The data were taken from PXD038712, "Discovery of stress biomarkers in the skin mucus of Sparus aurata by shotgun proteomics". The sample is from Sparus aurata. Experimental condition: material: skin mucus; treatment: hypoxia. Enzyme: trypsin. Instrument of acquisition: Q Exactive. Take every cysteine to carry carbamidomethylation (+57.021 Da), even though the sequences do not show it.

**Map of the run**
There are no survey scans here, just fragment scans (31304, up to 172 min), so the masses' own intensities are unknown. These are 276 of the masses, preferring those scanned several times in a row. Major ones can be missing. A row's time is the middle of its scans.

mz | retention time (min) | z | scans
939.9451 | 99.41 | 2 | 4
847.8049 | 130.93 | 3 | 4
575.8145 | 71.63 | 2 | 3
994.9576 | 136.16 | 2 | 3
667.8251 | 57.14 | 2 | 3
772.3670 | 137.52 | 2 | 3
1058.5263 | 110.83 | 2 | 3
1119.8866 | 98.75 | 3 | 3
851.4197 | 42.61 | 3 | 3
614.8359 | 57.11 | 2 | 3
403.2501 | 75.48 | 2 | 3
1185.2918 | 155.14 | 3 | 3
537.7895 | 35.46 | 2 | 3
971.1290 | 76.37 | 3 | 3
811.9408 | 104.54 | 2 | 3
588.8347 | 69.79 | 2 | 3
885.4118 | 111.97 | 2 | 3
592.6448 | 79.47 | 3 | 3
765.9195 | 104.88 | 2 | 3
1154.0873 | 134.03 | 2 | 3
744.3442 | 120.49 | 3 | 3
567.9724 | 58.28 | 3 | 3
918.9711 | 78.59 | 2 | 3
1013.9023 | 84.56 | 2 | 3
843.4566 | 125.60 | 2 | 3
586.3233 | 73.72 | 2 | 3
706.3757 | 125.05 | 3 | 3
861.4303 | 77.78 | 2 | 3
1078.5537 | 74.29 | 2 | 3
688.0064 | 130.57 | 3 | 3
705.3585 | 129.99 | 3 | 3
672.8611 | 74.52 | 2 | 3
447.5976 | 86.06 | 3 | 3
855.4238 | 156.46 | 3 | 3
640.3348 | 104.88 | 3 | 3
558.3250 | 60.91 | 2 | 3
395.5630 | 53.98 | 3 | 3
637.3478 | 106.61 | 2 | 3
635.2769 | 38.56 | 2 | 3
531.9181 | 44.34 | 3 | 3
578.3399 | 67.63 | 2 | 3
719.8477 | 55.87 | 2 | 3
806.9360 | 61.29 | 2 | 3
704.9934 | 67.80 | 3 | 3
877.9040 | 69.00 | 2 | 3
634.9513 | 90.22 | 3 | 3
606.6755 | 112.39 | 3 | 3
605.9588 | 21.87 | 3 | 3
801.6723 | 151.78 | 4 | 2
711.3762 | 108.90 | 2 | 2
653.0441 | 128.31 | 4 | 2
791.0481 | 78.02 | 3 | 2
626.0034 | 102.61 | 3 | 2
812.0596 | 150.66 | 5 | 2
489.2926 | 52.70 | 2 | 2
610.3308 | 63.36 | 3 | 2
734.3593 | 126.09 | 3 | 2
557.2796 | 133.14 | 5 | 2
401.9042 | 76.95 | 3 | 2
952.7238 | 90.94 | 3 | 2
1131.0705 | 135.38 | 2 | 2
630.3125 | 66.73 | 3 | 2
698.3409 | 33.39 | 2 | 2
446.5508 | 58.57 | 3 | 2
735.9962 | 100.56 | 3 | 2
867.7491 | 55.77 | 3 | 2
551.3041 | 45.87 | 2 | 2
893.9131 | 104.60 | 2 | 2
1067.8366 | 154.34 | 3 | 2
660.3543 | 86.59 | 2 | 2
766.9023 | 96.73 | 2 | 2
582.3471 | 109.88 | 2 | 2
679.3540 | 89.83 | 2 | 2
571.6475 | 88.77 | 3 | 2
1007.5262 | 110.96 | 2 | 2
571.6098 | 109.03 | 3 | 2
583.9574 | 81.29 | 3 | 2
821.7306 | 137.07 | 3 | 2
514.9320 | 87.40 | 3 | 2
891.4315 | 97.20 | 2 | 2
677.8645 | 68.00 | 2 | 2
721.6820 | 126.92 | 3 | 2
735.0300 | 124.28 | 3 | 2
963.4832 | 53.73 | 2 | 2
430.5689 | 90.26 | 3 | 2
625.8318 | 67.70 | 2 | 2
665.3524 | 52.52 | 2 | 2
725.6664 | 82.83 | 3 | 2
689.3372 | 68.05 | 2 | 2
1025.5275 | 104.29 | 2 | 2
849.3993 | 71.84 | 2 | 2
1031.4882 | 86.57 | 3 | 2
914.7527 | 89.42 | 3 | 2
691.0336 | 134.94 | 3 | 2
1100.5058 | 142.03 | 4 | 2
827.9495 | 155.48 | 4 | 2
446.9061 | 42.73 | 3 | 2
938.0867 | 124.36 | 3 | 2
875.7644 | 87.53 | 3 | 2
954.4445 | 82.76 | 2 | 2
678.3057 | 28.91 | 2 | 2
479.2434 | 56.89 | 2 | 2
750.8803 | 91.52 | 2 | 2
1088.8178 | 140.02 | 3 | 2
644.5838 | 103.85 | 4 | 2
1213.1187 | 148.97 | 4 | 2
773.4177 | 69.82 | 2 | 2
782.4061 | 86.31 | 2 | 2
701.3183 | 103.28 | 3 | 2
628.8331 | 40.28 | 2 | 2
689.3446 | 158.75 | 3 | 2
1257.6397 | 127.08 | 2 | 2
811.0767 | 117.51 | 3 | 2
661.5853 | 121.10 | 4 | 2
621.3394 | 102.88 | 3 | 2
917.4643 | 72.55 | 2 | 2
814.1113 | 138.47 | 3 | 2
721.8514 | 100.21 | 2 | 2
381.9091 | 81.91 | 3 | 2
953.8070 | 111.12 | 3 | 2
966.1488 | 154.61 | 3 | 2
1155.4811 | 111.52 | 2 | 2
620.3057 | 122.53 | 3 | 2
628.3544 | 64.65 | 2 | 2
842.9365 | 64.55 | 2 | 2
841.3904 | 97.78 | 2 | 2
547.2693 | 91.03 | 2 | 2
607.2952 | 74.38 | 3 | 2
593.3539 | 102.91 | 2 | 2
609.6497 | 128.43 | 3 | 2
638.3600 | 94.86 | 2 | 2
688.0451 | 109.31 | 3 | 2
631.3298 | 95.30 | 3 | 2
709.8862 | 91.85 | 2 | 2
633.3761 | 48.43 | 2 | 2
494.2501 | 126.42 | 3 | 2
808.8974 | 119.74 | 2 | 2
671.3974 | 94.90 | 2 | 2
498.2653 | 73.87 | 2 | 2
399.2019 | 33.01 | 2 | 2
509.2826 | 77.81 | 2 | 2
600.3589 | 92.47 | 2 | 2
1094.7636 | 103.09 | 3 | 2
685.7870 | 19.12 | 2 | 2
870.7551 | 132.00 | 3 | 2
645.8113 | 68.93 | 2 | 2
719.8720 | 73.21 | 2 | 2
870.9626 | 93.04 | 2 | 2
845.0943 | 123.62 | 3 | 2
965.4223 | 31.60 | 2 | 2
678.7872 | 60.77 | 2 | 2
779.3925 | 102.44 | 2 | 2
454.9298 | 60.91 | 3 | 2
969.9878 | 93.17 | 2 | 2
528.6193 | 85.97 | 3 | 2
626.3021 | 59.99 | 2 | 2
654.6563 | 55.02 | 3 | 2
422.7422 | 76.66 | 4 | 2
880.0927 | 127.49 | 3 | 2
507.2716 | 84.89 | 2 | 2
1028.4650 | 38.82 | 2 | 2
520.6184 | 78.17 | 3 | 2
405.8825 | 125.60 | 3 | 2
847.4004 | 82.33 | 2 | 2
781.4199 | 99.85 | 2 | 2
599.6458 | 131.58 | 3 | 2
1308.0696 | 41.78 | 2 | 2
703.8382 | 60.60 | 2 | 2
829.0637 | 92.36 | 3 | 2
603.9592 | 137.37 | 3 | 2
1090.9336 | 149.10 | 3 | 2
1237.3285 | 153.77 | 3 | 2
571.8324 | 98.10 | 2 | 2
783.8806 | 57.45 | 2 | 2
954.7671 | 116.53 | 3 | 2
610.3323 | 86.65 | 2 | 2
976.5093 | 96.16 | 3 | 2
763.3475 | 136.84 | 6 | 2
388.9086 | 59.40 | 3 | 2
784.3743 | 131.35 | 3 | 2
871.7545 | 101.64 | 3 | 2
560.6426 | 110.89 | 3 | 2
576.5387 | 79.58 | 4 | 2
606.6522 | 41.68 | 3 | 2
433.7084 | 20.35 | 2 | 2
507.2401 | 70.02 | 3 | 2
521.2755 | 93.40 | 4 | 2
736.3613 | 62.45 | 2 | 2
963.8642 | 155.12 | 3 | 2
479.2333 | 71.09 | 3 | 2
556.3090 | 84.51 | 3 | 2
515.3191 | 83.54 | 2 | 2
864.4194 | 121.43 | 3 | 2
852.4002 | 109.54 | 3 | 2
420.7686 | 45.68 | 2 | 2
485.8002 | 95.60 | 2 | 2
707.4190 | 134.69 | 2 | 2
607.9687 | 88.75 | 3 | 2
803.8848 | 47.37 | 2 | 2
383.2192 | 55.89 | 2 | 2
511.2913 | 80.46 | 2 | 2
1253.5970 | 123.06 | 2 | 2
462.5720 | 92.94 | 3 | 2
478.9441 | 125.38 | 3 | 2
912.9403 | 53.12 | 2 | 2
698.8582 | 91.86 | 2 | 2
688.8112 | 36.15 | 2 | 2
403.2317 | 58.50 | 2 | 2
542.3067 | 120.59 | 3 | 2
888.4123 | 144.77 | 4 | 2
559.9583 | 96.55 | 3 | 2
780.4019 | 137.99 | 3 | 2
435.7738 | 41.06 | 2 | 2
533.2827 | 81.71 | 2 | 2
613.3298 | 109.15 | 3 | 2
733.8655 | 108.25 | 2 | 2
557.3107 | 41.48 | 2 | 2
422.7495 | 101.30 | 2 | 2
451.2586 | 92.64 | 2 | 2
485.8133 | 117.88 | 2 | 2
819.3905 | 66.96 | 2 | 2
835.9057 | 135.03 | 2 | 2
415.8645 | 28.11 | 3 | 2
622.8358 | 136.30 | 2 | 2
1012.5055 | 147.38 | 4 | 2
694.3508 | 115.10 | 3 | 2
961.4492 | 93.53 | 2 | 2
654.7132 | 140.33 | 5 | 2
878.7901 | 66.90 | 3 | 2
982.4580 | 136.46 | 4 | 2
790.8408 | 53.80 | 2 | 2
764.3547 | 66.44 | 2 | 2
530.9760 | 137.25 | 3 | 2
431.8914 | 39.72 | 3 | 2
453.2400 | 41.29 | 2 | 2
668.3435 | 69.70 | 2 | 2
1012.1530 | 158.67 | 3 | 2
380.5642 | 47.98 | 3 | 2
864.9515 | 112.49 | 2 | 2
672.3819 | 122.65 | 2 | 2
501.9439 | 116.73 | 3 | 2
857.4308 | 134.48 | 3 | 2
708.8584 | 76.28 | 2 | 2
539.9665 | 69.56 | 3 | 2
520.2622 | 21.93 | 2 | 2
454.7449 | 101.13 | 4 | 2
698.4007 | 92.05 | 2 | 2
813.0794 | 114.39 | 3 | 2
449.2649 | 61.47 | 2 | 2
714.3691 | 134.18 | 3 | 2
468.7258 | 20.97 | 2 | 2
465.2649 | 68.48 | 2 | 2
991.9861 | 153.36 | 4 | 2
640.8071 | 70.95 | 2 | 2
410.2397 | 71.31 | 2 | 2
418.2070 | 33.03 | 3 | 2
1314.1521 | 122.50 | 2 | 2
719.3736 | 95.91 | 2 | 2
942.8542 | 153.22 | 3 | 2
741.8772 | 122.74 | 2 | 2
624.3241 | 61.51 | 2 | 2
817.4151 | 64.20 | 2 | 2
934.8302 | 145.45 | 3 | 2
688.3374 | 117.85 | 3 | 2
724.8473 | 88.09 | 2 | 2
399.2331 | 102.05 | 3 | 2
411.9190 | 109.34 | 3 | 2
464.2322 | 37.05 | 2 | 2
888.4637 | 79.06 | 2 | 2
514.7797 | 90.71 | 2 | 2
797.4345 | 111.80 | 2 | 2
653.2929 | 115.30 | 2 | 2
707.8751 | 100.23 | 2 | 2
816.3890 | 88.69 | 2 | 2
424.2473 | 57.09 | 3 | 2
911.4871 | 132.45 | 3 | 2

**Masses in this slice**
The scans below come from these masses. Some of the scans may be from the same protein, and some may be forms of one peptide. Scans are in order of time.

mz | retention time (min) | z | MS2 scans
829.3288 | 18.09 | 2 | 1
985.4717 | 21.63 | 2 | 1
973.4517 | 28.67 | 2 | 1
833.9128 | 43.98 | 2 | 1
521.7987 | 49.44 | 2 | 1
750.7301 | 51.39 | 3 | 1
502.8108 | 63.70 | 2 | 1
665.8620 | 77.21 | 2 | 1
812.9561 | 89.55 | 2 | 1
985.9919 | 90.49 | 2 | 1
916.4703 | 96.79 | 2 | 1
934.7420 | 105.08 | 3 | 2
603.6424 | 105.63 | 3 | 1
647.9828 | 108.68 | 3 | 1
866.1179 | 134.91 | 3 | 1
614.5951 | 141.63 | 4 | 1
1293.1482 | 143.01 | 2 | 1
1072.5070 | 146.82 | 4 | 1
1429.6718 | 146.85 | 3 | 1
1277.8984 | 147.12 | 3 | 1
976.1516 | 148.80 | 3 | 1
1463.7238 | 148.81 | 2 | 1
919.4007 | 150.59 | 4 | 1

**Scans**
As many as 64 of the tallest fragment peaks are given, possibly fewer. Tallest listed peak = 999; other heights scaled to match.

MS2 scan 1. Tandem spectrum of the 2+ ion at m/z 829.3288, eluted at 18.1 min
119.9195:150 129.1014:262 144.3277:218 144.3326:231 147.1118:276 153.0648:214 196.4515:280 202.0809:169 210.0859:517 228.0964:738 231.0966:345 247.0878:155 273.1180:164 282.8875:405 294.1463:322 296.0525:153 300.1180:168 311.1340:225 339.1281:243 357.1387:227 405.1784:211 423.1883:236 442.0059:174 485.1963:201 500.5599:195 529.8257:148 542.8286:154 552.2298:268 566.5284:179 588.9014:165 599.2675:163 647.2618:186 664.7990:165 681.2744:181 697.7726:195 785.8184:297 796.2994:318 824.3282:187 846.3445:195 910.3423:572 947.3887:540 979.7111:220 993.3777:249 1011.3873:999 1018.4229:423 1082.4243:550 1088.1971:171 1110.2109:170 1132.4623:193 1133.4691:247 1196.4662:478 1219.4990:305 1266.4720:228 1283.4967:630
Hits:
- GSTESNATNDEEEM(+15.99)K 99%
Marked peaks: {"y1": 147.1118, "y2": 294.1463, "y3": 423.1883, "y4": 552.2298, "y5": 681.2744, "y6": 796.2994, "y7": 910.3423, "y8": 1011.3873, "y9": 1082.4243, "y10": 1196.4662, "y11": 1283.4967, "b7": 647.2618, "y1-18": 129.1014, "y3-18": 405.1784, "y7-64": 846.3445, "y8-64": 947.3887, "y8-18": 993.3777, "y9-64": 1018.4229, "y10-64": 1132.4623, "y11-64": 1219.4990, "y11-17": 1266.4720, "y12-18^2": 697.7726, "b3-18": 228.0964, "b4-18": 357.1387, "SN internal": 202.0809, "TE internal": 231.0966, "SNA internal": 273.1180, "y10-64 M+1": 1133.4691}

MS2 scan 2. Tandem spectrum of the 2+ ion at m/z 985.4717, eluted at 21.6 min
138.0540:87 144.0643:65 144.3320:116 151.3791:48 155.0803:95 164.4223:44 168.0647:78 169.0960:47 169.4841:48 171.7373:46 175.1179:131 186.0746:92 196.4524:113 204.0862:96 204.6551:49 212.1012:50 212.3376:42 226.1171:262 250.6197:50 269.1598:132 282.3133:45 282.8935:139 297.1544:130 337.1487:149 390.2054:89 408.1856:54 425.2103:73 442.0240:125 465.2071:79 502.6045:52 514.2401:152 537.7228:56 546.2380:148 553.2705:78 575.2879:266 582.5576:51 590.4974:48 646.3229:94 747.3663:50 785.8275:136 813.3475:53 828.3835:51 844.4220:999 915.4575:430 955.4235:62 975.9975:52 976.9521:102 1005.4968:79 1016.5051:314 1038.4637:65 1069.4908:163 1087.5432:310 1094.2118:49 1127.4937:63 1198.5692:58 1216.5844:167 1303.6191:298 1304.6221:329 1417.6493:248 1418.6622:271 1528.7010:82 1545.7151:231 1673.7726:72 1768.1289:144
Hits:
- GPAAQQNSEATAPTAGGASQR 99%
Marked peaks: {"y1": 175.1179, "y3": 390.2054, "y6": 575.2879, "y7": 646.3229, "y8": 747.3663, "y9": 844.4220, "y10": 915.4575, "y11": 1016.5051, "y12": 1087.5432, "y13": 1216.5844, "y14": 1303.6191, "y15": 1417.6493, "y16": 1545.7151, "y17": 1673.7726, "b2": 155.0803, "b3": 226.1171, "b4": 297.1544, "b5": 425.2103, "b6": 553.2705, "y13-18": 1198.5692, "y16-17": 1528.7010, "y17-18^2": 828.3835, "b5-17": 408.1856, "a4": 269.1598, "parent-17^2": 976.9521, "PA internal": 169.0960, "y14 M+1": 1304.6221, "y15 M+1": 1418.6622}

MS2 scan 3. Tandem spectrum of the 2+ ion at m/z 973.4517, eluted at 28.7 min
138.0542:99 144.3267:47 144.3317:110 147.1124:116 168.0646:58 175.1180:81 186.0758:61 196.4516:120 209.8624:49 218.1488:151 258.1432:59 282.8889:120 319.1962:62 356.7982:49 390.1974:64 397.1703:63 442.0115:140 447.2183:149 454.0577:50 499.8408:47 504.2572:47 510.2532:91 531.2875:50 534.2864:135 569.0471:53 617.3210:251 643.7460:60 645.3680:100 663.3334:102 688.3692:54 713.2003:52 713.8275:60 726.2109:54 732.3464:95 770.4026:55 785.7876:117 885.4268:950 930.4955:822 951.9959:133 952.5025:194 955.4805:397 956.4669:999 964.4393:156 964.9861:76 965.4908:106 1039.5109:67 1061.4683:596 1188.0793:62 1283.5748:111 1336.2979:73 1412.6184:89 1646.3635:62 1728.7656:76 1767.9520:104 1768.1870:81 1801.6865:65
Hits:
- ILREEEDPGEDEGSATAK 99%
Marked peaks: {"y1": 147.1124, "y2": 218.1488, "y3": 319.1962, "y6": 534.2864, "y7": 663.3334, "y11": 1061.4683, "b6": 770.4026, "b7": 885.4268, "b9": 1039.5109, "b11": 1283.5748, "b12": 1412.6184, "b16": 1728.7656}

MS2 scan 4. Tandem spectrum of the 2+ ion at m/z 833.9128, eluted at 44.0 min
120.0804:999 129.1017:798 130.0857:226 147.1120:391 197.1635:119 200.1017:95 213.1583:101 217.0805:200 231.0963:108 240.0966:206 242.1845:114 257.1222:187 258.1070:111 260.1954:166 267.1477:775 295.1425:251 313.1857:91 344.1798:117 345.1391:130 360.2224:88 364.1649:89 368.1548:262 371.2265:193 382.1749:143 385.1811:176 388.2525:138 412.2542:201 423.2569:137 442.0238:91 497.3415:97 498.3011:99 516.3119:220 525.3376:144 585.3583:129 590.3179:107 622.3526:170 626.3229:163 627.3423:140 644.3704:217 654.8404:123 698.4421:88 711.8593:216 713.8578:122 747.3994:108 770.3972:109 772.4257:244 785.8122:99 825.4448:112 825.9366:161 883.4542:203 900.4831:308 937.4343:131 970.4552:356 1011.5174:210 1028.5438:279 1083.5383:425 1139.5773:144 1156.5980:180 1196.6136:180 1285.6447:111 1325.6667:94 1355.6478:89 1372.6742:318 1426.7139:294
Hits:
- FFSEQQQQQQQLK 99%
Marked peaks: {"y1": 147.1120, "y2": 260.1954, "y3": 388.2525, "y4": 516.3119, "y5": 644.3704, "y6": 772.4257, "y7": 900.4831, "y8": 1028.5438, "y9": 1156.5980, "y10": 1285.6447, "y11": 1372.6742, "b2": 295.1425, "b3": 382.1749, "y1-18": 129.1017, "y1-17": 130.0857, "y3-17": 371.2265, "y4-18": 498.3011, "y5-17": 627.3423, "y7-17": 883.4542, "y8-17": 1011.5174, "y9-17": 1139.5773, "y11-17": 1355.6478, "b3-18": 364.1649, "a2": 267.1477, "SE internal": 217.0805, "EQ-18 internal": 240.0966, "QQ internal": 257.1222, "EQ internal": 258.1070, "SEQ internal": 345.1391, "QQQ internal": 385.1811, "imm(F)": 120.0804}
Probably mixed in: KLTEIINTEHENVK [z=2] - b2 242.1845, y3 360.2224, b5 585.3583, y5 626.3229, b6 698.4421, y8 970.4552, y9 1083.5383, y10 1196.6136, y11 1325.6667, y12 1426.7139

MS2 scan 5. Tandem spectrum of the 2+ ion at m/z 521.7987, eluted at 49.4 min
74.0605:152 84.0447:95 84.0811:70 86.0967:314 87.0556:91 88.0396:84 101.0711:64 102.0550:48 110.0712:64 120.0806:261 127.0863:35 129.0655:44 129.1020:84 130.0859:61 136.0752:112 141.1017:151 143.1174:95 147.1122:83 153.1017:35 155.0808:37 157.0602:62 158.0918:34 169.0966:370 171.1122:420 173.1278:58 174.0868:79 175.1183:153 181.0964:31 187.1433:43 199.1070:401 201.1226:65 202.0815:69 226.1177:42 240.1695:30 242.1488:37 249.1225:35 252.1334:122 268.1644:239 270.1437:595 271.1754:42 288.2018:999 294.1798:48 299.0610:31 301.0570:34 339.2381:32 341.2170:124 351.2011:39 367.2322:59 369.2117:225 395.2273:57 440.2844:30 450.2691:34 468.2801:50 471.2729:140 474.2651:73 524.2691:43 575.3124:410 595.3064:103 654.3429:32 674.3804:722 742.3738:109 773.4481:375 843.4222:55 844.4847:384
Hits:
- TPAVVTADLR 99%
Marked peaks: {"y1": 175.1183, "y2": 288.2018, "y4": 474.2651, "y5": 575.3124, "y6": 674.3804, "y7": 773.4481, "y8": 844.4847, "y9^2": 471.2729, "b2": 199.1070, "b3": 270.1437, "b4": 369.2117, "b5": 468.2801, "y1-17": 158.0918, "y2-17": 271.1754, "b2-18": 181.0964, "b3-18": 252.1334, "b4-18": 351.2011, "b5-18": 450.2691, "a1": 74.0605, "a2": 171.1122, "a3": 242.1488, "a4": 341.2170, "a5": 440.2844, "PA-28 internal": 141.1017, "PA internal": 169.0966, "VT-28 internal": 173.1278, "VT internal": 201.1226, "PAV internal": 268.1644, "PAVV internal": 367.2322, "imm(L/I)": 86.0967, "imm(D)": 88.0396}
Probably mixed in: NSTFAETFK [z=2] - y1 147.1122, b2 202.0815, y2 294.1798, y3 395.2273, y4 524.2691, y5 595.3064, y6 742.3738, y7 843.4222

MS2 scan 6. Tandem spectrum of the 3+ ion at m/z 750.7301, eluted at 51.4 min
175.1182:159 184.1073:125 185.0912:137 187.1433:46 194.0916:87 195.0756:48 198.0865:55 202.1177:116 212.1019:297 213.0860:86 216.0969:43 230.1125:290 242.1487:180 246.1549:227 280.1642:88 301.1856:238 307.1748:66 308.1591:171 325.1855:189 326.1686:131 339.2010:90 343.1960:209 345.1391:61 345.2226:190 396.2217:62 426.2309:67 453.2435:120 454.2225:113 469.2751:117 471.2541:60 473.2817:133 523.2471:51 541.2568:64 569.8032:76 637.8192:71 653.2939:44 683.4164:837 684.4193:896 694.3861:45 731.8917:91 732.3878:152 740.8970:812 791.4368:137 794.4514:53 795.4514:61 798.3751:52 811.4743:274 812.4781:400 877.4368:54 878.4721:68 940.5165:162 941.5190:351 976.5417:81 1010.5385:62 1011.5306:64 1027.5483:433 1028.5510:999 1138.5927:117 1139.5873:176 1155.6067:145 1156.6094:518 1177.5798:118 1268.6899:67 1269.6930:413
Hits:
- VKPTAPPLDGPPSDSPPQPAPGK 90%
Marked peaks: {"y3": 301.1856, "y5": 469.2751, "y7": 694.3861, "y8": 791.4368, "y8^2": 396.2217, "y9": 878.4721, "y12": 1177.5798, "y13^2": 637.8192, "y18^2": 877.4368, "b10": 976.5417}
Probably mixed in: QTLQSEQPLQVAR [z=2] - y1 175.1182, b2 230.1125, y2 246.1549, b3 343.1960, y3 345.2226, b4 471.2541, y4 473.2817, y6 683.4164, y7 811.4743, y8 940.5165, y9 1027.5483, y10 1155.6067, y11 1268.6899

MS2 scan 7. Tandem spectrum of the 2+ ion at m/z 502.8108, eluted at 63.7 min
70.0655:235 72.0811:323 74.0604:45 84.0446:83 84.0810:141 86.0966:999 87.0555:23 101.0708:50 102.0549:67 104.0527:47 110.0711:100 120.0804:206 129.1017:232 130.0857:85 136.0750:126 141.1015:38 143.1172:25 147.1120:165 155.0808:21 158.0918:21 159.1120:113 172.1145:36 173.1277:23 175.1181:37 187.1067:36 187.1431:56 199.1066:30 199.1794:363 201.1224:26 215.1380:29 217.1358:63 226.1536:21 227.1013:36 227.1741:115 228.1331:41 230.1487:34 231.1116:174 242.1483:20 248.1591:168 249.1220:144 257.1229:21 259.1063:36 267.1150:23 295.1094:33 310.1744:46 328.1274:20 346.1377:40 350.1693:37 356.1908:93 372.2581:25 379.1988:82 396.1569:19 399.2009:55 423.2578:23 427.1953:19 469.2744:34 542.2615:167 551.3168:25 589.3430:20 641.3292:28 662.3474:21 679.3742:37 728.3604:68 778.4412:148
Hits:
- LIVQQIYK 99%
Marked peaks: {"y1": 147.1120, "y2": 310.1744, "y3": 423.2578, "y4": 551.3168, "y5": 679.3742, "y6": 778.4412, "b2": 227.1741, "y1-18": 129.1017, "y1-17": 130.0857, "y5-17": 662.3474, "a2": 199.1794, "VQ internal": 228.1331, "QI internal": 242.1483, "QQ internal": 257.1229, "VQQ internal": 356.1908, "IVQQ internal": 469.2744, "imm(V)": 72.0811, "imm(Q-17)": 84.0446, "imm(K-17)": 84.0810, "imm(L/I)": 86.0966, "imm(Q)": 101.0708, "imm(Y)": 136.0750}
Probably mixed in: EFSVYMTK [z=2] - y2 248.1591, y3 379.1988, y4 542.2615, y5 641.3292, y6 728.3604

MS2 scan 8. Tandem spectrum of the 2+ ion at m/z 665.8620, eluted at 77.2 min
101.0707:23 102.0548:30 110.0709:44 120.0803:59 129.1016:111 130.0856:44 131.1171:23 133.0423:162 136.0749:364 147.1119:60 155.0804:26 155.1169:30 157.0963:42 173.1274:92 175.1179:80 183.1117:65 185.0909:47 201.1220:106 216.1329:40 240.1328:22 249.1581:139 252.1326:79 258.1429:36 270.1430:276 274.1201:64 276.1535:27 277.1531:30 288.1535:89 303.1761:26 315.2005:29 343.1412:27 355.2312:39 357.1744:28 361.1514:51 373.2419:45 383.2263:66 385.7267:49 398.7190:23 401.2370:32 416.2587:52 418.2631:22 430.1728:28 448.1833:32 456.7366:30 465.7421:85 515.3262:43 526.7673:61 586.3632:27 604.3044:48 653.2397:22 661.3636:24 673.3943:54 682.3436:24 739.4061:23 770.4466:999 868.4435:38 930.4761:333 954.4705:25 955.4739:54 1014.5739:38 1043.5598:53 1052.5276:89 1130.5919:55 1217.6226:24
Hits:
- LSSLCPSAVLQR 99%
Marked peaks: {"y1": 175.1179, "y2": 303.1761, "y3": 416.2587, "y4": 515.3262, "y5": 586.3632, "y6": 673.3943, "y7": 770.4466, "y7^2": 385.7267, "y8": 930.4761, "y8^2": 465.7421, "y9": 1043.5598, "y10": 1130.5919, "y11": 1217.6226, "b2": 201.1220, "b3": 288.1535, "b4": 401.2370, "y8-18^2": 456.7366, "b2-18": 183.1117, "b3-18": 270.1430, "b4-18": 383.2263, "a2": 173.1274, "a4": 373.2419, "PS-28 internal": 157.0963, "PS internal": 185.0909, "SAV-18 internal": 240.1328, "SAV internal": 258.1429, "LC internal": 274.1201, "SLC-18 internal": 343.1412, "SLC internal": 361.1514, "SSLC internal": 448.1833, "imm(Q)": 101.0707, "imm(C(cam))": 133.0423}

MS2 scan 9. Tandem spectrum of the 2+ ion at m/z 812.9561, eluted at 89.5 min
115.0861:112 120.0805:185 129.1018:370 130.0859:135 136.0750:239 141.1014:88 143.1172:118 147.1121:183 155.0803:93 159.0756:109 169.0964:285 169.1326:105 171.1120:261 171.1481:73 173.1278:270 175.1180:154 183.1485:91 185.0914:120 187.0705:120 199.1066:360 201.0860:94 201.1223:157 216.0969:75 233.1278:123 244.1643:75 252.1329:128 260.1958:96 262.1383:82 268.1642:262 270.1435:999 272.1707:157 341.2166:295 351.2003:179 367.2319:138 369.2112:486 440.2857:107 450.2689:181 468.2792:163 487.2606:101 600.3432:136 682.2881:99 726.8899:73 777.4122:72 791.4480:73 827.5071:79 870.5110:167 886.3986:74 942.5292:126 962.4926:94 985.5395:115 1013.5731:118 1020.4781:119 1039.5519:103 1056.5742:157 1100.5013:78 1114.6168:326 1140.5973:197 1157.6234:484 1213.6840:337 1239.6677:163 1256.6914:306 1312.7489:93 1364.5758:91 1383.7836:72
Compared with scan 5, this peptide measures about 582.31 Da heavier. Shared peaks include that scan's b2, b3, b4, b5 and y1. Shifted by that mass: scan 5's y2 to 870.5110 (y7 here), y4 to 1056.5742 (y9 here), y5 to 1157.6234 (y10 here), y6 to 1256.6914 (y11 here).
Hits:
- TPAVVTADLR(+0.98)LNTPR 90%
Marked peaks: {"y1": 175.1180, "y2": 272.1707, "y4": 487.2606, "y5": 600.3432, "y7": 870.5110, "y8": 985.5395, "y9": 1056.5742, "y10": 1157.6234, "y11": 1256.6914, "b2": 199.1066, "b3": 270.1435, "b4": 369.2112, "b5": 468.2792, "y9-17": 1039.5519, "y10-17": 1140.5973, "y11-17": 1239.6677, "b3-18": 252.1329, "b4-18": 351.2003, "b5-18": 450.2689, "a2": 171.1120, "a4": 341.2166, "a5": 440.2857, "PA-28 internal": 141.1014, "AD-28 internal": 159.0756, "PA internal": 169.0964, "VT-28 internal": 173.1278, "AD internal": 187.0705, "VT internal": 201.1223, "NT internal": 216.0969, "PAV internal": 268.1642, "PAVV internal": 367.2319}

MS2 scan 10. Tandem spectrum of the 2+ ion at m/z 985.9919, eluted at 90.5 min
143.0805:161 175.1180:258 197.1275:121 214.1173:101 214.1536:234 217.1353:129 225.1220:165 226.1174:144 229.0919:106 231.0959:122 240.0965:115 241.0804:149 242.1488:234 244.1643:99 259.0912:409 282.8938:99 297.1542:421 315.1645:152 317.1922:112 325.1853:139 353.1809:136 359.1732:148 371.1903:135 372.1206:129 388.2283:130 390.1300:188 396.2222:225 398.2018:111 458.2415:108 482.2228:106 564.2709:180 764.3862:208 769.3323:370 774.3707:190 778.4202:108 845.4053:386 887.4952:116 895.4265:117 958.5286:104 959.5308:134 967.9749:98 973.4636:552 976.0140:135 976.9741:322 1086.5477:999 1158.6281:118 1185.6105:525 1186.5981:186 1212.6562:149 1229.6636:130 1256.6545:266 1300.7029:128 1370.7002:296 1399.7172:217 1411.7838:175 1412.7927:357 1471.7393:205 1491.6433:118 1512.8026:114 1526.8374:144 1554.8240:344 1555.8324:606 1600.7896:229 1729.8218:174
Hits:
- QLEETNAVLQAEQEAAAR 99%
Marked peaks: {"y1": 175.1180, "y3": 317.1922, "y4": 388.2283, "y7": 774.3707, "y8": 845.4053, "y9": 973.4636, "y10": 1086.5477, "y11": 1185.6105, "y12": 1256.6545, "y13": 1370.7002, "y14": 1471.7393, "y15": 1600.7896, "y16": 1729.8218, "b2": 242.1488, "b3": 371.1903, "b2-17": 225.1220, "b3-18": 353.1809, "b4-18": 482.2228, "b7-17": 769.3323, "a2": 214.1536, "parent-18^2": 976.9741, "AA internal": 143.0805, "AAA internal": 214.1173, "ET internal": 231.0959}
Probably mixed in: EEMLQDGTGQEMLSDQEHMSISGSSAR [z=3] - b2 259.0912, b3 390.1300, y6 564.2709, y8 764.3862, y9 895.4265, y14 1491.6433

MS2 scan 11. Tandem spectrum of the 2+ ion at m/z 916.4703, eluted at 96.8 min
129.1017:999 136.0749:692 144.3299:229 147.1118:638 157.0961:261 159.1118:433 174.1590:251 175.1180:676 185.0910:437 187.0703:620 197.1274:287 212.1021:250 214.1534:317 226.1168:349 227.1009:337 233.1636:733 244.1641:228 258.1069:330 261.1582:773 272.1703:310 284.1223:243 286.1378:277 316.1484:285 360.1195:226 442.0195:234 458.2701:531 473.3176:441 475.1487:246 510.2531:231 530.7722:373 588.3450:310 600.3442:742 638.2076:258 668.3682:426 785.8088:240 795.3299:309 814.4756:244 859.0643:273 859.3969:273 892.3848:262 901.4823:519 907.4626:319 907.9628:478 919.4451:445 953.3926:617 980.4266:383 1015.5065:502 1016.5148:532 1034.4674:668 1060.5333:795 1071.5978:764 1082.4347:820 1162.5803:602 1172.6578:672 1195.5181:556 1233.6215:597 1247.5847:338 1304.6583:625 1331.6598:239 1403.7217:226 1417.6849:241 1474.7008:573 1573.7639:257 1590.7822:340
Hits:
- SPSSSDVTGSLTLPSIQR 90%
Marked peaks: {"y1": 175.1180, "y5": 600.3442, "y7": 814.4756, "y11": 1172.6578, "b2": 185.0910, "a2": 157.0961, "parent-18^2": 907.4626, "parent-17^2": 907.9628}
Probably mixed in: QLGEVAAFGGSNIEPSVR [z=2] - y4 458.2701, y10 1015.5065, y11 1162.5803, y12 1233.6215, y13 1304.6583, y14 1403.7217

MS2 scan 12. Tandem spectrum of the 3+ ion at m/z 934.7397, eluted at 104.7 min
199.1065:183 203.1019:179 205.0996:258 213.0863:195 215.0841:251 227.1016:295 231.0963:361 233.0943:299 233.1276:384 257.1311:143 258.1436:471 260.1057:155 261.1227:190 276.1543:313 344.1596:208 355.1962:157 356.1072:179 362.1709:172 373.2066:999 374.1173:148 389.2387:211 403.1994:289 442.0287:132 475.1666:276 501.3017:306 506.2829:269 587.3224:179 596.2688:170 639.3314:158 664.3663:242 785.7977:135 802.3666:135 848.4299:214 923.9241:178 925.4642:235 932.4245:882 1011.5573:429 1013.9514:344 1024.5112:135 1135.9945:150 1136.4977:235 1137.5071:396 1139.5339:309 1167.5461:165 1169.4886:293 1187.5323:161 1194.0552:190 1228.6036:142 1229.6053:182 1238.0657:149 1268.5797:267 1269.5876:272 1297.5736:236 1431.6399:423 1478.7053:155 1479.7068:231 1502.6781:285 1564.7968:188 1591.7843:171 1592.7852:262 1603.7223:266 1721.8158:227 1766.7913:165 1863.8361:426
Hits:
- GLMTEEDYPYTAYEDTCVYKPEK 99%
Marked peaks: {"y2": 276.1543, "y3": 373.2066, "y4": 501.3017, "y5": 664.3663, "y8": 1024.5112, "y9": 1139.5339, "y10": 1268.5797, "y11": 1431.6399, "y12": 1502.6781, "y13": 1603.7223, "y13^2": 802.3666, "y14": 1766.7913, "y15": 1863.8361, "y15^2": 932.4245, "y16^2": 1013.9514, "y18^2": 1135.9945, "b4": 403.1994, "y2-18": 258.1436, "y3-18": 355.1962, "PE-28 internal": 199.1065, "TE-28 internal": 203.1019, "MT-28 internal": 205.0996, "TE-18 internal": 213.0863, "MT-18 internal": 215.0841, "PE internal": 227.1016, "TE internal": 231.0963, "MT internal": 233.0943, "YP-28 internal": 233.1276, "CV internal": 260.1057, "YP internal": 261.1227, "PYT-18 internal": 344.1596, "EED-18 internal": 356.1072, "PYT internal": 362.1709, "EED internal": 374.1173, "TEED internal": 475.1666, "PYTAY internal": 596.2688, "y18^2 M+1": 1136.4977, "y10 M+1": 1269.5876}
Probably mixed in: ATMQNLNDRLASYLEK [z=2] - y3 389.2387, y5 639.3314, b11 1228.6036, b13 1478.7053, b14 1591.7843

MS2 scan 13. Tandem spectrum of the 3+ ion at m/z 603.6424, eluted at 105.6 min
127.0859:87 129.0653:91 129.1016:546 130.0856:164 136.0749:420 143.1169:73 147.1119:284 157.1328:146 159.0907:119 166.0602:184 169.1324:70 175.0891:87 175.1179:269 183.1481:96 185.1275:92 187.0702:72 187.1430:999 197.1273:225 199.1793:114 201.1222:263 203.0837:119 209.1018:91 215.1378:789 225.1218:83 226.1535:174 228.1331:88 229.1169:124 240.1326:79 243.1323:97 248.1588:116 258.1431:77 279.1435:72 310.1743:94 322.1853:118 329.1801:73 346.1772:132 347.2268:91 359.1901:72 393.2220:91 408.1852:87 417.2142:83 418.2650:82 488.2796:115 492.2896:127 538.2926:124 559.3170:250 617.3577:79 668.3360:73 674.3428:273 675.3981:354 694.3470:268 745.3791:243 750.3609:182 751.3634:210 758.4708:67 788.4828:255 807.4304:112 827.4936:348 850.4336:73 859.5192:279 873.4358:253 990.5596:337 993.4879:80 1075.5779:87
Hits:
- AHLAVSDLEGAADAAIER 99%
Marked peaks: {"y1": 175.1179, "y4": 488.2796, "y5": 559.3170, "y6": 674.3428, "y7": 745.3791, "y9": 873.4358, "b2": 209.1018, "b3": 322.1853, "b4": 393.2220, "b5": 492.2896, "b7": 694.3470, "b8": 807.4304, "b10": 993.4879, "AVS-18 internal": 240.1326, "AVS internal": 258.1431}

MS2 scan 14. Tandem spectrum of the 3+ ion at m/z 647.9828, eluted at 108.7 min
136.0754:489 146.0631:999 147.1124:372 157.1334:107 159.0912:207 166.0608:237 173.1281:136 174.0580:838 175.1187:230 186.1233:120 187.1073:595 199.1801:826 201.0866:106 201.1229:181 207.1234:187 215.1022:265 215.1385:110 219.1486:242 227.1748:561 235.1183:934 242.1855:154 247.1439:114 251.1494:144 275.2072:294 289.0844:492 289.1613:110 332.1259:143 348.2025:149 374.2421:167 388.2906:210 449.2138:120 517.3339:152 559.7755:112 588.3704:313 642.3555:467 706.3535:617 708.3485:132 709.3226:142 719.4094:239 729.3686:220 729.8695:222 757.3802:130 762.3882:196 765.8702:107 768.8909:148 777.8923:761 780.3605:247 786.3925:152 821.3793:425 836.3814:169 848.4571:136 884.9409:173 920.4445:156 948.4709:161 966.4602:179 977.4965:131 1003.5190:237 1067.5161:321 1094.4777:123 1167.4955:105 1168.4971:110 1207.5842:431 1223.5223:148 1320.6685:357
Hits:
- (+42.01)-MDVPHLTEEEMAEIKK 99%
Marked peaks: {"y1": 147.1124, "y2": 275.2072, "y3": 388.2906, "y4": 517.3339, "y5": 588.3704, "y6": 719.4094, "y7": 848.4571, "y8": 977.4965, "y10": 1207.5842, "y11": 1320.6685, "y12^2": 729.3686, "y13^2": 777.8923, "y15^2": 884.9409, "b1": 174.0580, "b2": 289.0844, "b9": 1094.4777, "b10": 1223.5223, "y13-18^2": 768.8909, "a1": 146.0631, "EMA internal": 332.1259, "PHL internal": 348.2025, "DVPH internal": 449.2138, "y12^2 M+1": 729.8695}
Probably mixed in: IIFVDPSM(+15.99)TVR [z=2] - y1 175.1187, b2 227.1748, b3 374.2421, y6 706.3535, y7 821.3793, y8 920.4445, y9 1067.5161

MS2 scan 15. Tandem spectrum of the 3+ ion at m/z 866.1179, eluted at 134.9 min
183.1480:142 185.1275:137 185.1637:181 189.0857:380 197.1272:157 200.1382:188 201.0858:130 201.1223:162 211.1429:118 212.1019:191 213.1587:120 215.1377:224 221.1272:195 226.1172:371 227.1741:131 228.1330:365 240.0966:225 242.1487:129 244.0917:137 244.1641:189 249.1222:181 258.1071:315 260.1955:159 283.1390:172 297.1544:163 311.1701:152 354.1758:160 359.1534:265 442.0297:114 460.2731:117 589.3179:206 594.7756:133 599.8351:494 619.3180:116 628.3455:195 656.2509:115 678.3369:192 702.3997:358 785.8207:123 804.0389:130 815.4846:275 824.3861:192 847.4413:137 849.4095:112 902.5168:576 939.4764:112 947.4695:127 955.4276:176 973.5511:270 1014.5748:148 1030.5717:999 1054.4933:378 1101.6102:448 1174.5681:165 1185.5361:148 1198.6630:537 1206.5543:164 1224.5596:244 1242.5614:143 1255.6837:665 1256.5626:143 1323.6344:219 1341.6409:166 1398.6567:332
Hits:
- STSTPNVHMVSTVGPAGASIIEEALK 99%
Marked peaks: {"y2": 260.1955, "y4": 460.2731, "y5": 589.3179, "y6": 702.3997, "y7": 815.4846, "y8": 902.5168, "y9": 973.5511, "y10": 1030.5717, "y11": 1101.6102, "y12": 1198.6630, "y12^2": 599.8351, "y13": 1255.6837, "y13^2": 628.3455, "b2": 189.0857, "b8": 824.3861, "b9": 955.4276, "b10": 1054.4933, "b13": 1341.6409, "b14": 1398.6567, "b3-18": 258.1071, "b4-18": 359.1534, "b12-18": 1224.5596, "b13-18": 1323.6344, "AL internal": 185.1275, "EA internal": 201.0858, "TV internal": 201.1223, "PN internal": 212.1019, "GPA internal": 226.1172, "II internal": 227.1741, "GPAG internal": 283.1390, "PAGA internal": 297.1544, "PNV internal": 311.1701, "PNVHMV internal": 678.3369}

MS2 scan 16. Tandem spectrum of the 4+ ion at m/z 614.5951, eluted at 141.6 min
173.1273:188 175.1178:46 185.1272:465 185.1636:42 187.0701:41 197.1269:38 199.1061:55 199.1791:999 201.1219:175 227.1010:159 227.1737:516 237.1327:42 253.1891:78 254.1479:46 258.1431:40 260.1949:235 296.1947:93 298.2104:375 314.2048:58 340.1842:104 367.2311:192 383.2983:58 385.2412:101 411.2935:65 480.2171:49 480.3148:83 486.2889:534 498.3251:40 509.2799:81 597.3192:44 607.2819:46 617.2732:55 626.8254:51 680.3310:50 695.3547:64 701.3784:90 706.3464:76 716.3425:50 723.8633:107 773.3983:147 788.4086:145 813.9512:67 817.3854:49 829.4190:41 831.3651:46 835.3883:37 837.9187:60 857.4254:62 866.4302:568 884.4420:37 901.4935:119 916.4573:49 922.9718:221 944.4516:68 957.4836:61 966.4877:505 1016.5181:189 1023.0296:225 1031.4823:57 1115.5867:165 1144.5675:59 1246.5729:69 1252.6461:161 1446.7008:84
Hits:
- LLALLSLGEVGHHVDLSSQPELK 99%
Marked peaks: {"y2": 260.1949, "y4": 486.2889, "y6": 701.3784, "y7": 788.4086, "y8": 901.4935, "y9": 1016.5181, "y10": 1115.5867, "y11": 1252.6461, "y11^2": 626.8254, "y12^2": 695.3547, "y13^2": 723.8633, "y14^2": 773.3983, "y15^2": 837.9187, "y16^2": 866.4302, "y17^2": 922.9718, "y18^2": 966.4877, "y19^2": 1023.0296, "b2": 227.1737, "b3": 298.2104, "b4": 411.2935, "y5-17": 597.3192, "y16-18^2": 857.4254, "y18-18^2": 957.4836, "a2": 199.1791, "a4": 383.2983, "LS-28 internal": 173.1273, "LA internal": 185.1272, "GE internal": 187.0701, "PE-28 internal": 199.1061, "LS internal": 201.1219, "PE internal": 227.1010, "HV internal": 237.1327, "SLG internal": 258.1431, "LLS-18 internal": 296.1947, "LLS internal": 314.2048, "PEL internal": 340.1842, "ALLS internal": 385.2412}

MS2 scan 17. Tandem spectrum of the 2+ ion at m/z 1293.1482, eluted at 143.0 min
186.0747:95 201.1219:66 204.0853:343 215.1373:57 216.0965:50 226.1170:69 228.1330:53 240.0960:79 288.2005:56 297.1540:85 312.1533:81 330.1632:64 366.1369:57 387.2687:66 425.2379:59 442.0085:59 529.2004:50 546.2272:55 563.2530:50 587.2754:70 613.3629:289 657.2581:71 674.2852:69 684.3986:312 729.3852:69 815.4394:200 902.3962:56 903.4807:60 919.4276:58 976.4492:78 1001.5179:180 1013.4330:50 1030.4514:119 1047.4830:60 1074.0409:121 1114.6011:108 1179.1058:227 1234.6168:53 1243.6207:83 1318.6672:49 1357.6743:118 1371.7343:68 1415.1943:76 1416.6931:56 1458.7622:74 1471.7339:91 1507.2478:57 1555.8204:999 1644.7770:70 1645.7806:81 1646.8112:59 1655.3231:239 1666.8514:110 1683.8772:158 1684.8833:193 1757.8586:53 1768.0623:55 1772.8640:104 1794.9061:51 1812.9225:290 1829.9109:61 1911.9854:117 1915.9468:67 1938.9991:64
Hits:
- WSGSQQVEQPSGSILWMAPEVIR 99%
Marked peaks: {"y2": 288.2005, "y3": 387.2687, "y5": 613.3629, "y6": 684.3986, "y7": 815.4394, "y8": 1001.5179, "y9": 1114.6011, "y12": 1371.7343, "y13": 1458.7622, "y14": 1555.8204, "y15": 1683.8772, "y16": 1812.9225, "y17": 1911.9854, "b5": 546.2272, "b6": 674.2852, "b8": 902.3962, "b9": 1030.4514, "y15-17": 1666.8514, "y16-18": 1794.9061, "b5-17": 529.2004, "b6-17": 657.2581, "b9-17": 1013.4330, "SI internal": 201.1219, "SQ internal": 216.0965, "QP internal": 226.1170, "QV internal": 228.1330, "y15 M+1": 1684.8833}

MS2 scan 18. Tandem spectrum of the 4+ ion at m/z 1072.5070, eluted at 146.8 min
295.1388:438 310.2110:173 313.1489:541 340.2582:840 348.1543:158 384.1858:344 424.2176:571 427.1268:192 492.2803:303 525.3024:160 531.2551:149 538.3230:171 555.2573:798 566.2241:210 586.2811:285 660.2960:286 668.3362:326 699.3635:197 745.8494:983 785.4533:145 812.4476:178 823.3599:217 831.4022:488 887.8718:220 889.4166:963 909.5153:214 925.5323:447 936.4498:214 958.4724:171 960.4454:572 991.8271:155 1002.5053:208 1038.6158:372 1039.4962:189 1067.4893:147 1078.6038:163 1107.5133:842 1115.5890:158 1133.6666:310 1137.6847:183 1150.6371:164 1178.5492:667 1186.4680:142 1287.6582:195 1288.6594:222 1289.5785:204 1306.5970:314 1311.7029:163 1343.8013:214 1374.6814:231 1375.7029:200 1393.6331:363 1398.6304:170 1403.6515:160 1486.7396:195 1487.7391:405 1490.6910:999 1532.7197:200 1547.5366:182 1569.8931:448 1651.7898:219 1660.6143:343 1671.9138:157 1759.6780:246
Hits:
- LLLLSEQQLVDCAQDFNNHGCNGGLPSQAFEYIMYNK 90%
Marked peaks: {"y3": 424.2176, "y4": 555.2573, "y5": 668.3362, "y6": 831.4022, "y7": 960.4454, "y8": 1107.5133, "y9": 1178.5492, "y10": 1306.5970, "y11": 1393.6331, "y12": 1490.6910, "y12^2": 745.8494, "b3": 340.2582, "b8": 925.5323, "b9": 1038.6158, "b10": 1137.6847, "y10-17": 1289.5785, "PSQ-18 internal": 295.1388, "PSQ internal": 313.1489, "AFE internal": 348.1543, "PSQA internal": 384.1858, "PSQAF internal": 531.2551, "PSQAFE internal": 660.2960}

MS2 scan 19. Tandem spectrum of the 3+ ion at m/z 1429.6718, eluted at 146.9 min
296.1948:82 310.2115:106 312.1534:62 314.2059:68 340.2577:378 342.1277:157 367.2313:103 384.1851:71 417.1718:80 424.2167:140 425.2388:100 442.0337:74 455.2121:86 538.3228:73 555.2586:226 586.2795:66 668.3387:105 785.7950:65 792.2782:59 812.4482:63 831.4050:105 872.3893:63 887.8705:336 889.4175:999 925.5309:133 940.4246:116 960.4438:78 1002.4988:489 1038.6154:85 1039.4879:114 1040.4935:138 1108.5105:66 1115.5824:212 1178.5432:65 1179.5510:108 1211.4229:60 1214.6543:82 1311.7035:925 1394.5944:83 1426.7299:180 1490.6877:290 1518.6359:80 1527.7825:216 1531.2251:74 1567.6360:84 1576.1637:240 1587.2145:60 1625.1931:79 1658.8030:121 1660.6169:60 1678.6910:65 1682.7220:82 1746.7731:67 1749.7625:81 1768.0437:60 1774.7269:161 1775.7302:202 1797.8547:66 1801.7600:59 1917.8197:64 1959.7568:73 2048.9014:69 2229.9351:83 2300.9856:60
The same neutral mass as scan 18, in a different charge state and at about the same time. The peaks in common include scan 18's b9, y3, y4, y5, y6, y7, y9 and y12.
Hits:
- LLLLSEQQLVDCAQDFNNHGCNGGLPSQAFEYIMYNK 90%
Marked peaks: {"y3": 424.2167, "y4": 555.2586, "y5": 668.3387, "y6": 831.4050, "y7": 960.4438, "y9": 1178.5432, "y12": 1490.6877, "y18": 2048.9014, "y28^2": 1625.1931, "y33^2": 1917.8197, "b3": 340.2577, "b8": 925.5309, "b9": 1038.6154}

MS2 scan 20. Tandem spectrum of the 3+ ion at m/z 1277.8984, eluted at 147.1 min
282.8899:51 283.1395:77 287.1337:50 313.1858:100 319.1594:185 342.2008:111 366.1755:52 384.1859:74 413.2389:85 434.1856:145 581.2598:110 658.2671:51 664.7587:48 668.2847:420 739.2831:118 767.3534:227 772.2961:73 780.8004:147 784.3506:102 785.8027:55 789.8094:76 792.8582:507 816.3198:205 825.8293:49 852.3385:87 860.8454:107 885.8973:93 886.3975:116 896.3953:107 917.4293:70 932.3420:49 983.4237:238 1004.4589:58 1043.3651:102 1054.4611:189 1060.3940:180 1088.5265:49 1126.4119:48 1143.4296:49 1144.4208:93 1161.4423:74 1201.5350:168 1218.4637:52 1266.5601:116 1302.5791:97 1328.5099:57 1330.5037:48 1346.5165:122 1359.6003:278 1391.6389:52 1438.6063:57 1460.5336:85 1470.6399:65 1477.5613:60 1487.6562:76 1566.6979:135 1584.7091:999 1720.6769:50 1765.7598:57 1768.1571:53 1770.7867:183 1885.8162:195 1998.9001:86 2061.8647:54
Hits:
- QAIDDDCNQTGQMTAALLDWPQGTFASEVSFDGDK 99%
Marked peaks: {"y3": 319.1594, "y4": 434.1856, "y5": 581.2598, "y6": 668.2847, "y7": 767.3534, "y8": 896.3953, "y9": 983.4237, "y10": 1054.4611, "y11": 1201.5350, "y12": 1302.5791, "y13": 1359.6003, "y14": 1487.6562, "y15": 1584.7091, "y15^2": 792.8582, "y16": 1770.7867, "y16^2": 885.8973, "y17": 1885.8162, "y18": 1998.9001, "b3": 313.1858, "b6": 658.2671, "b8": 932.3420, "b9": 1060.3940, "b10": 1161.4423, "b11": 1218.4637, "b12": 1346.5165, "b13": 1477.5613, "b16": 1720.6769, "b19": 2061.8647, "y14-17": 1470.6399, "y15-18": 1566.6979, "y15-17^2": 784.3506, "b9-17": 1043.3651, "b10-18": 1143.4296, "b10-17": 1144.4208, "b12-18": 1328.5099, "b13-17": 1460.5336, "PQG internal": 283.1395, "QTG internal": 287.1337, "LLD internal": 342.2008, "PQGT internal": 384.1859, "ALLD internal": 413.2389, "y16^2 M+1": 886.3975}

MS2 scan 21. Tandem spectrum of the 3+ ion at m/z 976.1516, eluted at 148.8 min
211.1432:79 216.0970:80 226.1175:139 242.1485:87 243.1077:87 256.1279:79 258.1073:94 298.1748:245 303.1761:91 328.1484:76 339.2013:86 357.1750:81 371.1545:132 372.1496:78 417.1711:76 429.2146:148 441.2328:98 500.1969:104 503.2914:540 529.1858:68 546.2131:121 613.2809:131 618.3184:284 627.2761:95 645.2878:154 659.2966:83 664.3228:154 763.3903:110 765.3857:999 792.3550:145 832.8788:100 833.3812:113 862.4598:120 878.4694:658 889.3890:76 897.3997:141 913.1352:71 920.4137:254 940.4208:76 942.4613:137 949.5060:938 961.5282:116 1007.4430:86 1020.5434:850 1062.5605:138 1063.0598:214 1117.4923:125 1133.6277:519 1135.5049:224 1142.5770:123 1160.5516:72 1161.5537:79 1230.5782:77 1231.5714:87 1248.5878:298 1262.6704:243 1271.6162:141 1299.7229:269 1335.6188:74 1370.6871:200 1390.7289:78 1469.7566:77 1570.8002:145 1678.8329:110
Hits:
- SPLMSEFQSQISSNQELAAIFDSIQR 90%
Marked peaks: {"y2": 303.1761, "y4": 503.2914, "y5": 618.3184, "y6": 765.3857, "y7": 878.4694, "y8": 949.5060, "y9": 1020.5434, "y10": 1133.6277, "y11": 1262.6704, "y12": 1390.7289, "y15": 1678.8329, "b3": 298.1748, "b4": 429.2146, "b6": 645.2878, "b7": 792.3550, "b8": 920.4137, "b9": 1007.4430, "b10": 1135.5049, "b11": 1248.5878, "b12": 1335.6188, "b6-18": 627.2761, "b10-18": 1117.4923, "b11-18": 1230.5782, "b11-17": 1231.5714, "PL internal": 211.1432, "QS internal": 216.0970, "QI internal": 242.1485, "NQ internal": 243.1077, "QE internal": 258.1073, "NQE internal": 372.1496, "SSNQ internal": 417.1711}

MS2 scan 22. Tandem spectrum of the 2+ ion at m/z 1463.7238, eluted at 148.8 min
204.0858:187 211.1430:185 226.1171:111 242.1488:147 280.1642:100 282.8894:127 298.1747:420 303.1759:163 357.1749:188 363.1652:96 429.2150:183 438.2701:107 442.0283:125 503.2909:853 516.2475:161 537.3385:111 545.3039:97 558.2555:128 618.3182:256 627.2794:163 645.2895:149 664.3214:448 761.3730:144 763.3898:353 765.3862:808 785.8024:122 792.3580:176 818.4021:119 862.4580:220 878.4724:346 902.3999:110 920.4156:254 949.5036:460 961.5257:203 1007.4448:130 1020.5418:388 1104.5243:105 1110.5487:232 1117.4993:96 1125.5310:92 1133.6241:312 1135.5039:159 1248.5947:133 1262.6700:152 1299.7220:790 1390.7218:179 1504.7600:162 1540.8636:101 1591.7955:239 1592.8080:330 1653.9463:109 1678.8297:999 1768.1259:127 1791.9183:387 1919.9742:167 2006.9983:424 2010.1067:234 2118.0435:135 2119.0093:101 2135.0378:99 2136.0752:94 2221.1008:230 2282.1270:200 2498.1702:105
The same neutral mass as scan 21, in a different charge state and at about the same time. The peaks in common include scan 21's y6, y7, y8, y9, y10, y11, y12 and y15.
Hits:
- SPLMSEFQSQISSNQELAAIFDSIQR 90%
Marked peaks: {"y2": 303.1759, "y4": 503.2909, "y5": 618.3182, "y6": 765.3862, "y7": 878.4724, "y8": 949.5036, "y9": 1020.5418, "y10": 1133.6241, "y11": 1262.6700, "y12": 1390.7218, "y13": 1504.7600, "y14": 1591.7955, "y15": 1678.8297, "y16": 1791.9183, "y17": 1919.9742, "y18": 2006.9983, "y19": 2135.0378, "y20": 2282.1270, "b3": 298.1747, "b4": 429.2150, "b5": 516.2475, "b6": 645.2895, "b7": 792.3580, "b8": 920.4156, "b9": 1007.4448, "b10": 1135.5039, "b11": 1248.5947, "y19-17": 2118.0435, "b3-18": 280.1642, "b6-18": 627.2794, "b8-18": 902.3999, "b10-18": 1117.4993, "PL internal": 211.1430, "QI internal": 242.1488, "FQS internal": 363.1652, "PLMSE internal": 558.2555, "y14 M+1": 1592.8080}

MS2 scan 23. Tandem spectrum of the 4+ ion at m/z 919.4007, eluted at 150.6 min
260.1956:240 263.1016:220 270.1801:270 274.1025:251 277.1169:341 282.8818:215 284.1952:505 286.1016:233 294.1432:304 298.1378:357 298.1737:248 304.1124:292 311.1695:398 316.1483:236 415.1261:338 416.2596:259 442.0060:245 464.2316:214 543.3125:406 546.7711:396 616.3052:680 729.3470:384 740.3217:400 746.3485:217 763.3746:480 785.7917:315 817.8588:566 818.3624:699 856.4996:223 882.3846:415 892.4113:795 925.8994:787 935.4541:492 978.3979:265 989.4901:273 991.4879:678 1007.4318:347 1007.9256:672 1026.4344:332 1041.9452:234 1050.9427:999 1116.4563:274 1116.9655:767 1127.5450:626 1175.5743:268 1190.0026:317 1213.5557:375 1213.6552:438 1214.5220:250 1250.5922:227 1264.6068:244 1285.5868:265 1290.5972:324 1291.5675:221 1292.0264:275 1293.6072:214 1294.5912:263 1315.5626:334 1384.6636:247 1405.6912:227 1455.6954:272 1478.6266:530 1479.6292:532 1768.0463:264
Hits:
- NPVSFAFEVTSDFMSYSEGVYTSTHCHQTTDK with an M+2 precursor 99%
Marked peaks: {"y4": 464.2316, "y6": 729.3470, "y8": 1026.4344, "y10": 1214.5220, "y11": 1315.5626, "y12": 1478.6266, "y14^2": 817.8588, "y15^2": 882.3846, "y16^2": 925.8994, "y17^2": 1007.4318, "y18^2": 1050.9427, "y19^2": 1116.4563, "y20^2": 1190.0026, "b3": 311.1695, "b6": 616.3052, "b7": 763.3746, "b8": 892.4113, "b9": 991.4879, "b12": 1294.5912, "y18-18^2": 1041.9452, "b3-17": 294.1432, "b7-17": 746.3485, "DF internal": 263.1016, "SEG internal": 274.1025, "FE internal": 277.1169, "TSD-18 internal": 286.1016, "TSD internal": 304.1124, "y14^2 M+1": 818.3624, "y17^2 M+1": 1007.9256, "y19^2 M+1": 1116.9655, "y12 M+1": 1479.6292}

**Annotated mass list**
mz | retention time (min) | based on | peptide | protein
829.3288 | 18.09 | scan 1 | GSTESNATNDEEEM(+15.99)K | camk2g
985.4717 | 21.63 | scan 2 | GPAAQQNSEATAPTAGGASQR | PRRC2C
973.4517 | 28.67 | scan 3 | ILREEEDPGEDEGSATAK | NCKIPSD
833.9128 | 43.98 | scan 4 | FFSEQQQQQQQLK | PRRC2C
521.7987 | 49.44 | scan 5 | TPAVVTADLR | ETFB
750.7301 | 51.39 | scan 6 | VKPTAPPLDGPPSDSPPQPAPGK | NCKIPSD
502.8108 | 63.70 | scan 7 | LIVQQIYK | NCKIPSD
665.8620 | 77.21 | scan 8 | LSSLCPSAVLQR | CAND1
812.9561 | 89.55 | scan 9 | TPAVVTADLR(+0.98)LNTPR | ETFB
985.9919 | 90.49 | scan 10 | QLEETNAVLQAEQEAAAR | ROCK2
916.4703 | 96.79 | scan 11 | SPSSSDVTGSLTLPSIQR | bcl10
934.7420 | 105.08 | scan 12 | GLMTEEDYPYTAYEDTCVYKPEK | CTSH
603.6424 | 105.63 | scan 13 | AHLAVSDLEGAADAAIER | VPS16
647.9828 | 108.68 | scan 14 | (+42.01)-MDVPHLTEEEMAEIKK | bcl10
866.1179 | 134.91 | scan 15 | STSTPNVHMVSTVGPAGASIIEEALK | ARAF
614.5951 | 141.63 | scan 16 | LLALLSLGEVGHHVDLSSQPELK | CAND1
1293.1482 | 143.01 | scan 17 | WSGSQQVEQPSGSILWMAPEVIR | ARAF
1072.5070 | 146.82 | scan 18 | LLLLSEQQLVDCAQDFNNHGCNGGLPSQAFEYIMYNK | CTSH
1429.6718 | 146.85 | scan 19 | LLLLSEQQLVDCAQDFNNHGCNGGLPSQAFEYIMYNK | CTSH
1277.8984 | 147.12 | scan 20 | QAIDDDCNQTGQMTAALLDWPQGTFASEVSFDGDK | ETFB
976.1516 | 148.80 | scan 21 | SPLMSEFQSQISSNQELAAIFDSIQR | CAND1
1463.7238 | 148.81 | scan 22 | SPLMSEFQSQISSNQELAAIFDSIQR | CAND1
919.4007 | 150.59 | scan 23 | NPVSFAFEVTSDFMSYSEGVYTSTHCHQTTDK with an M+2 precursor | CTSH

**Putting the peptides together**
- Scans 2 and 4: 2 peptides of Proline rich coiled-coil 2C (PRRC2C, A0A671UYW5). These scans cover residues 1687-1707 and 2783-2795 of its 2856 residues.
- Scans 3, 6 and 7: 3 peptides of NCK interacting protein with SH3 domain (NCKIPSD, A0A671YPU9). These scans cover residues 282-304, 730-747 and 752-759 of its 769 residues.
- Scans 5, 9 and 20: 3 peptides of Electron transfer flavoprotein subunit beta (ETFB, A0A671Y1S7). These scans cover residues 124-158 and 176-190 of its 254 residues.
- Scans 8, 16, 21 and 22: 3 peptides of Cullin-associated and neddylation-dissociated 1 (CAND1, A0A671W972). These scans cover residues 853-875, 1146-1157 and 1208-1233 of its 1246 residues.
- Scans 11 and 14: 2 peptides of BCL10 immune signaling adaptor (bcl10, A0A671VIF3). These scans cover residues 1-16 and 153-170 of its 249 residues.
- Scans 12, 18, 19 and 23: 3 peptides of Pro-cathepsin H (CTSH, A0A671XIB6). These scans cover residues 152-211 and 238-269 of its 324 residues.
- Scans 15 and 17: 2 peptides of non-specific serine/threonine protein kinase (ARAF, A0A671UW21). These scans cover residues 218-243 and 457-479 of its 608 residues.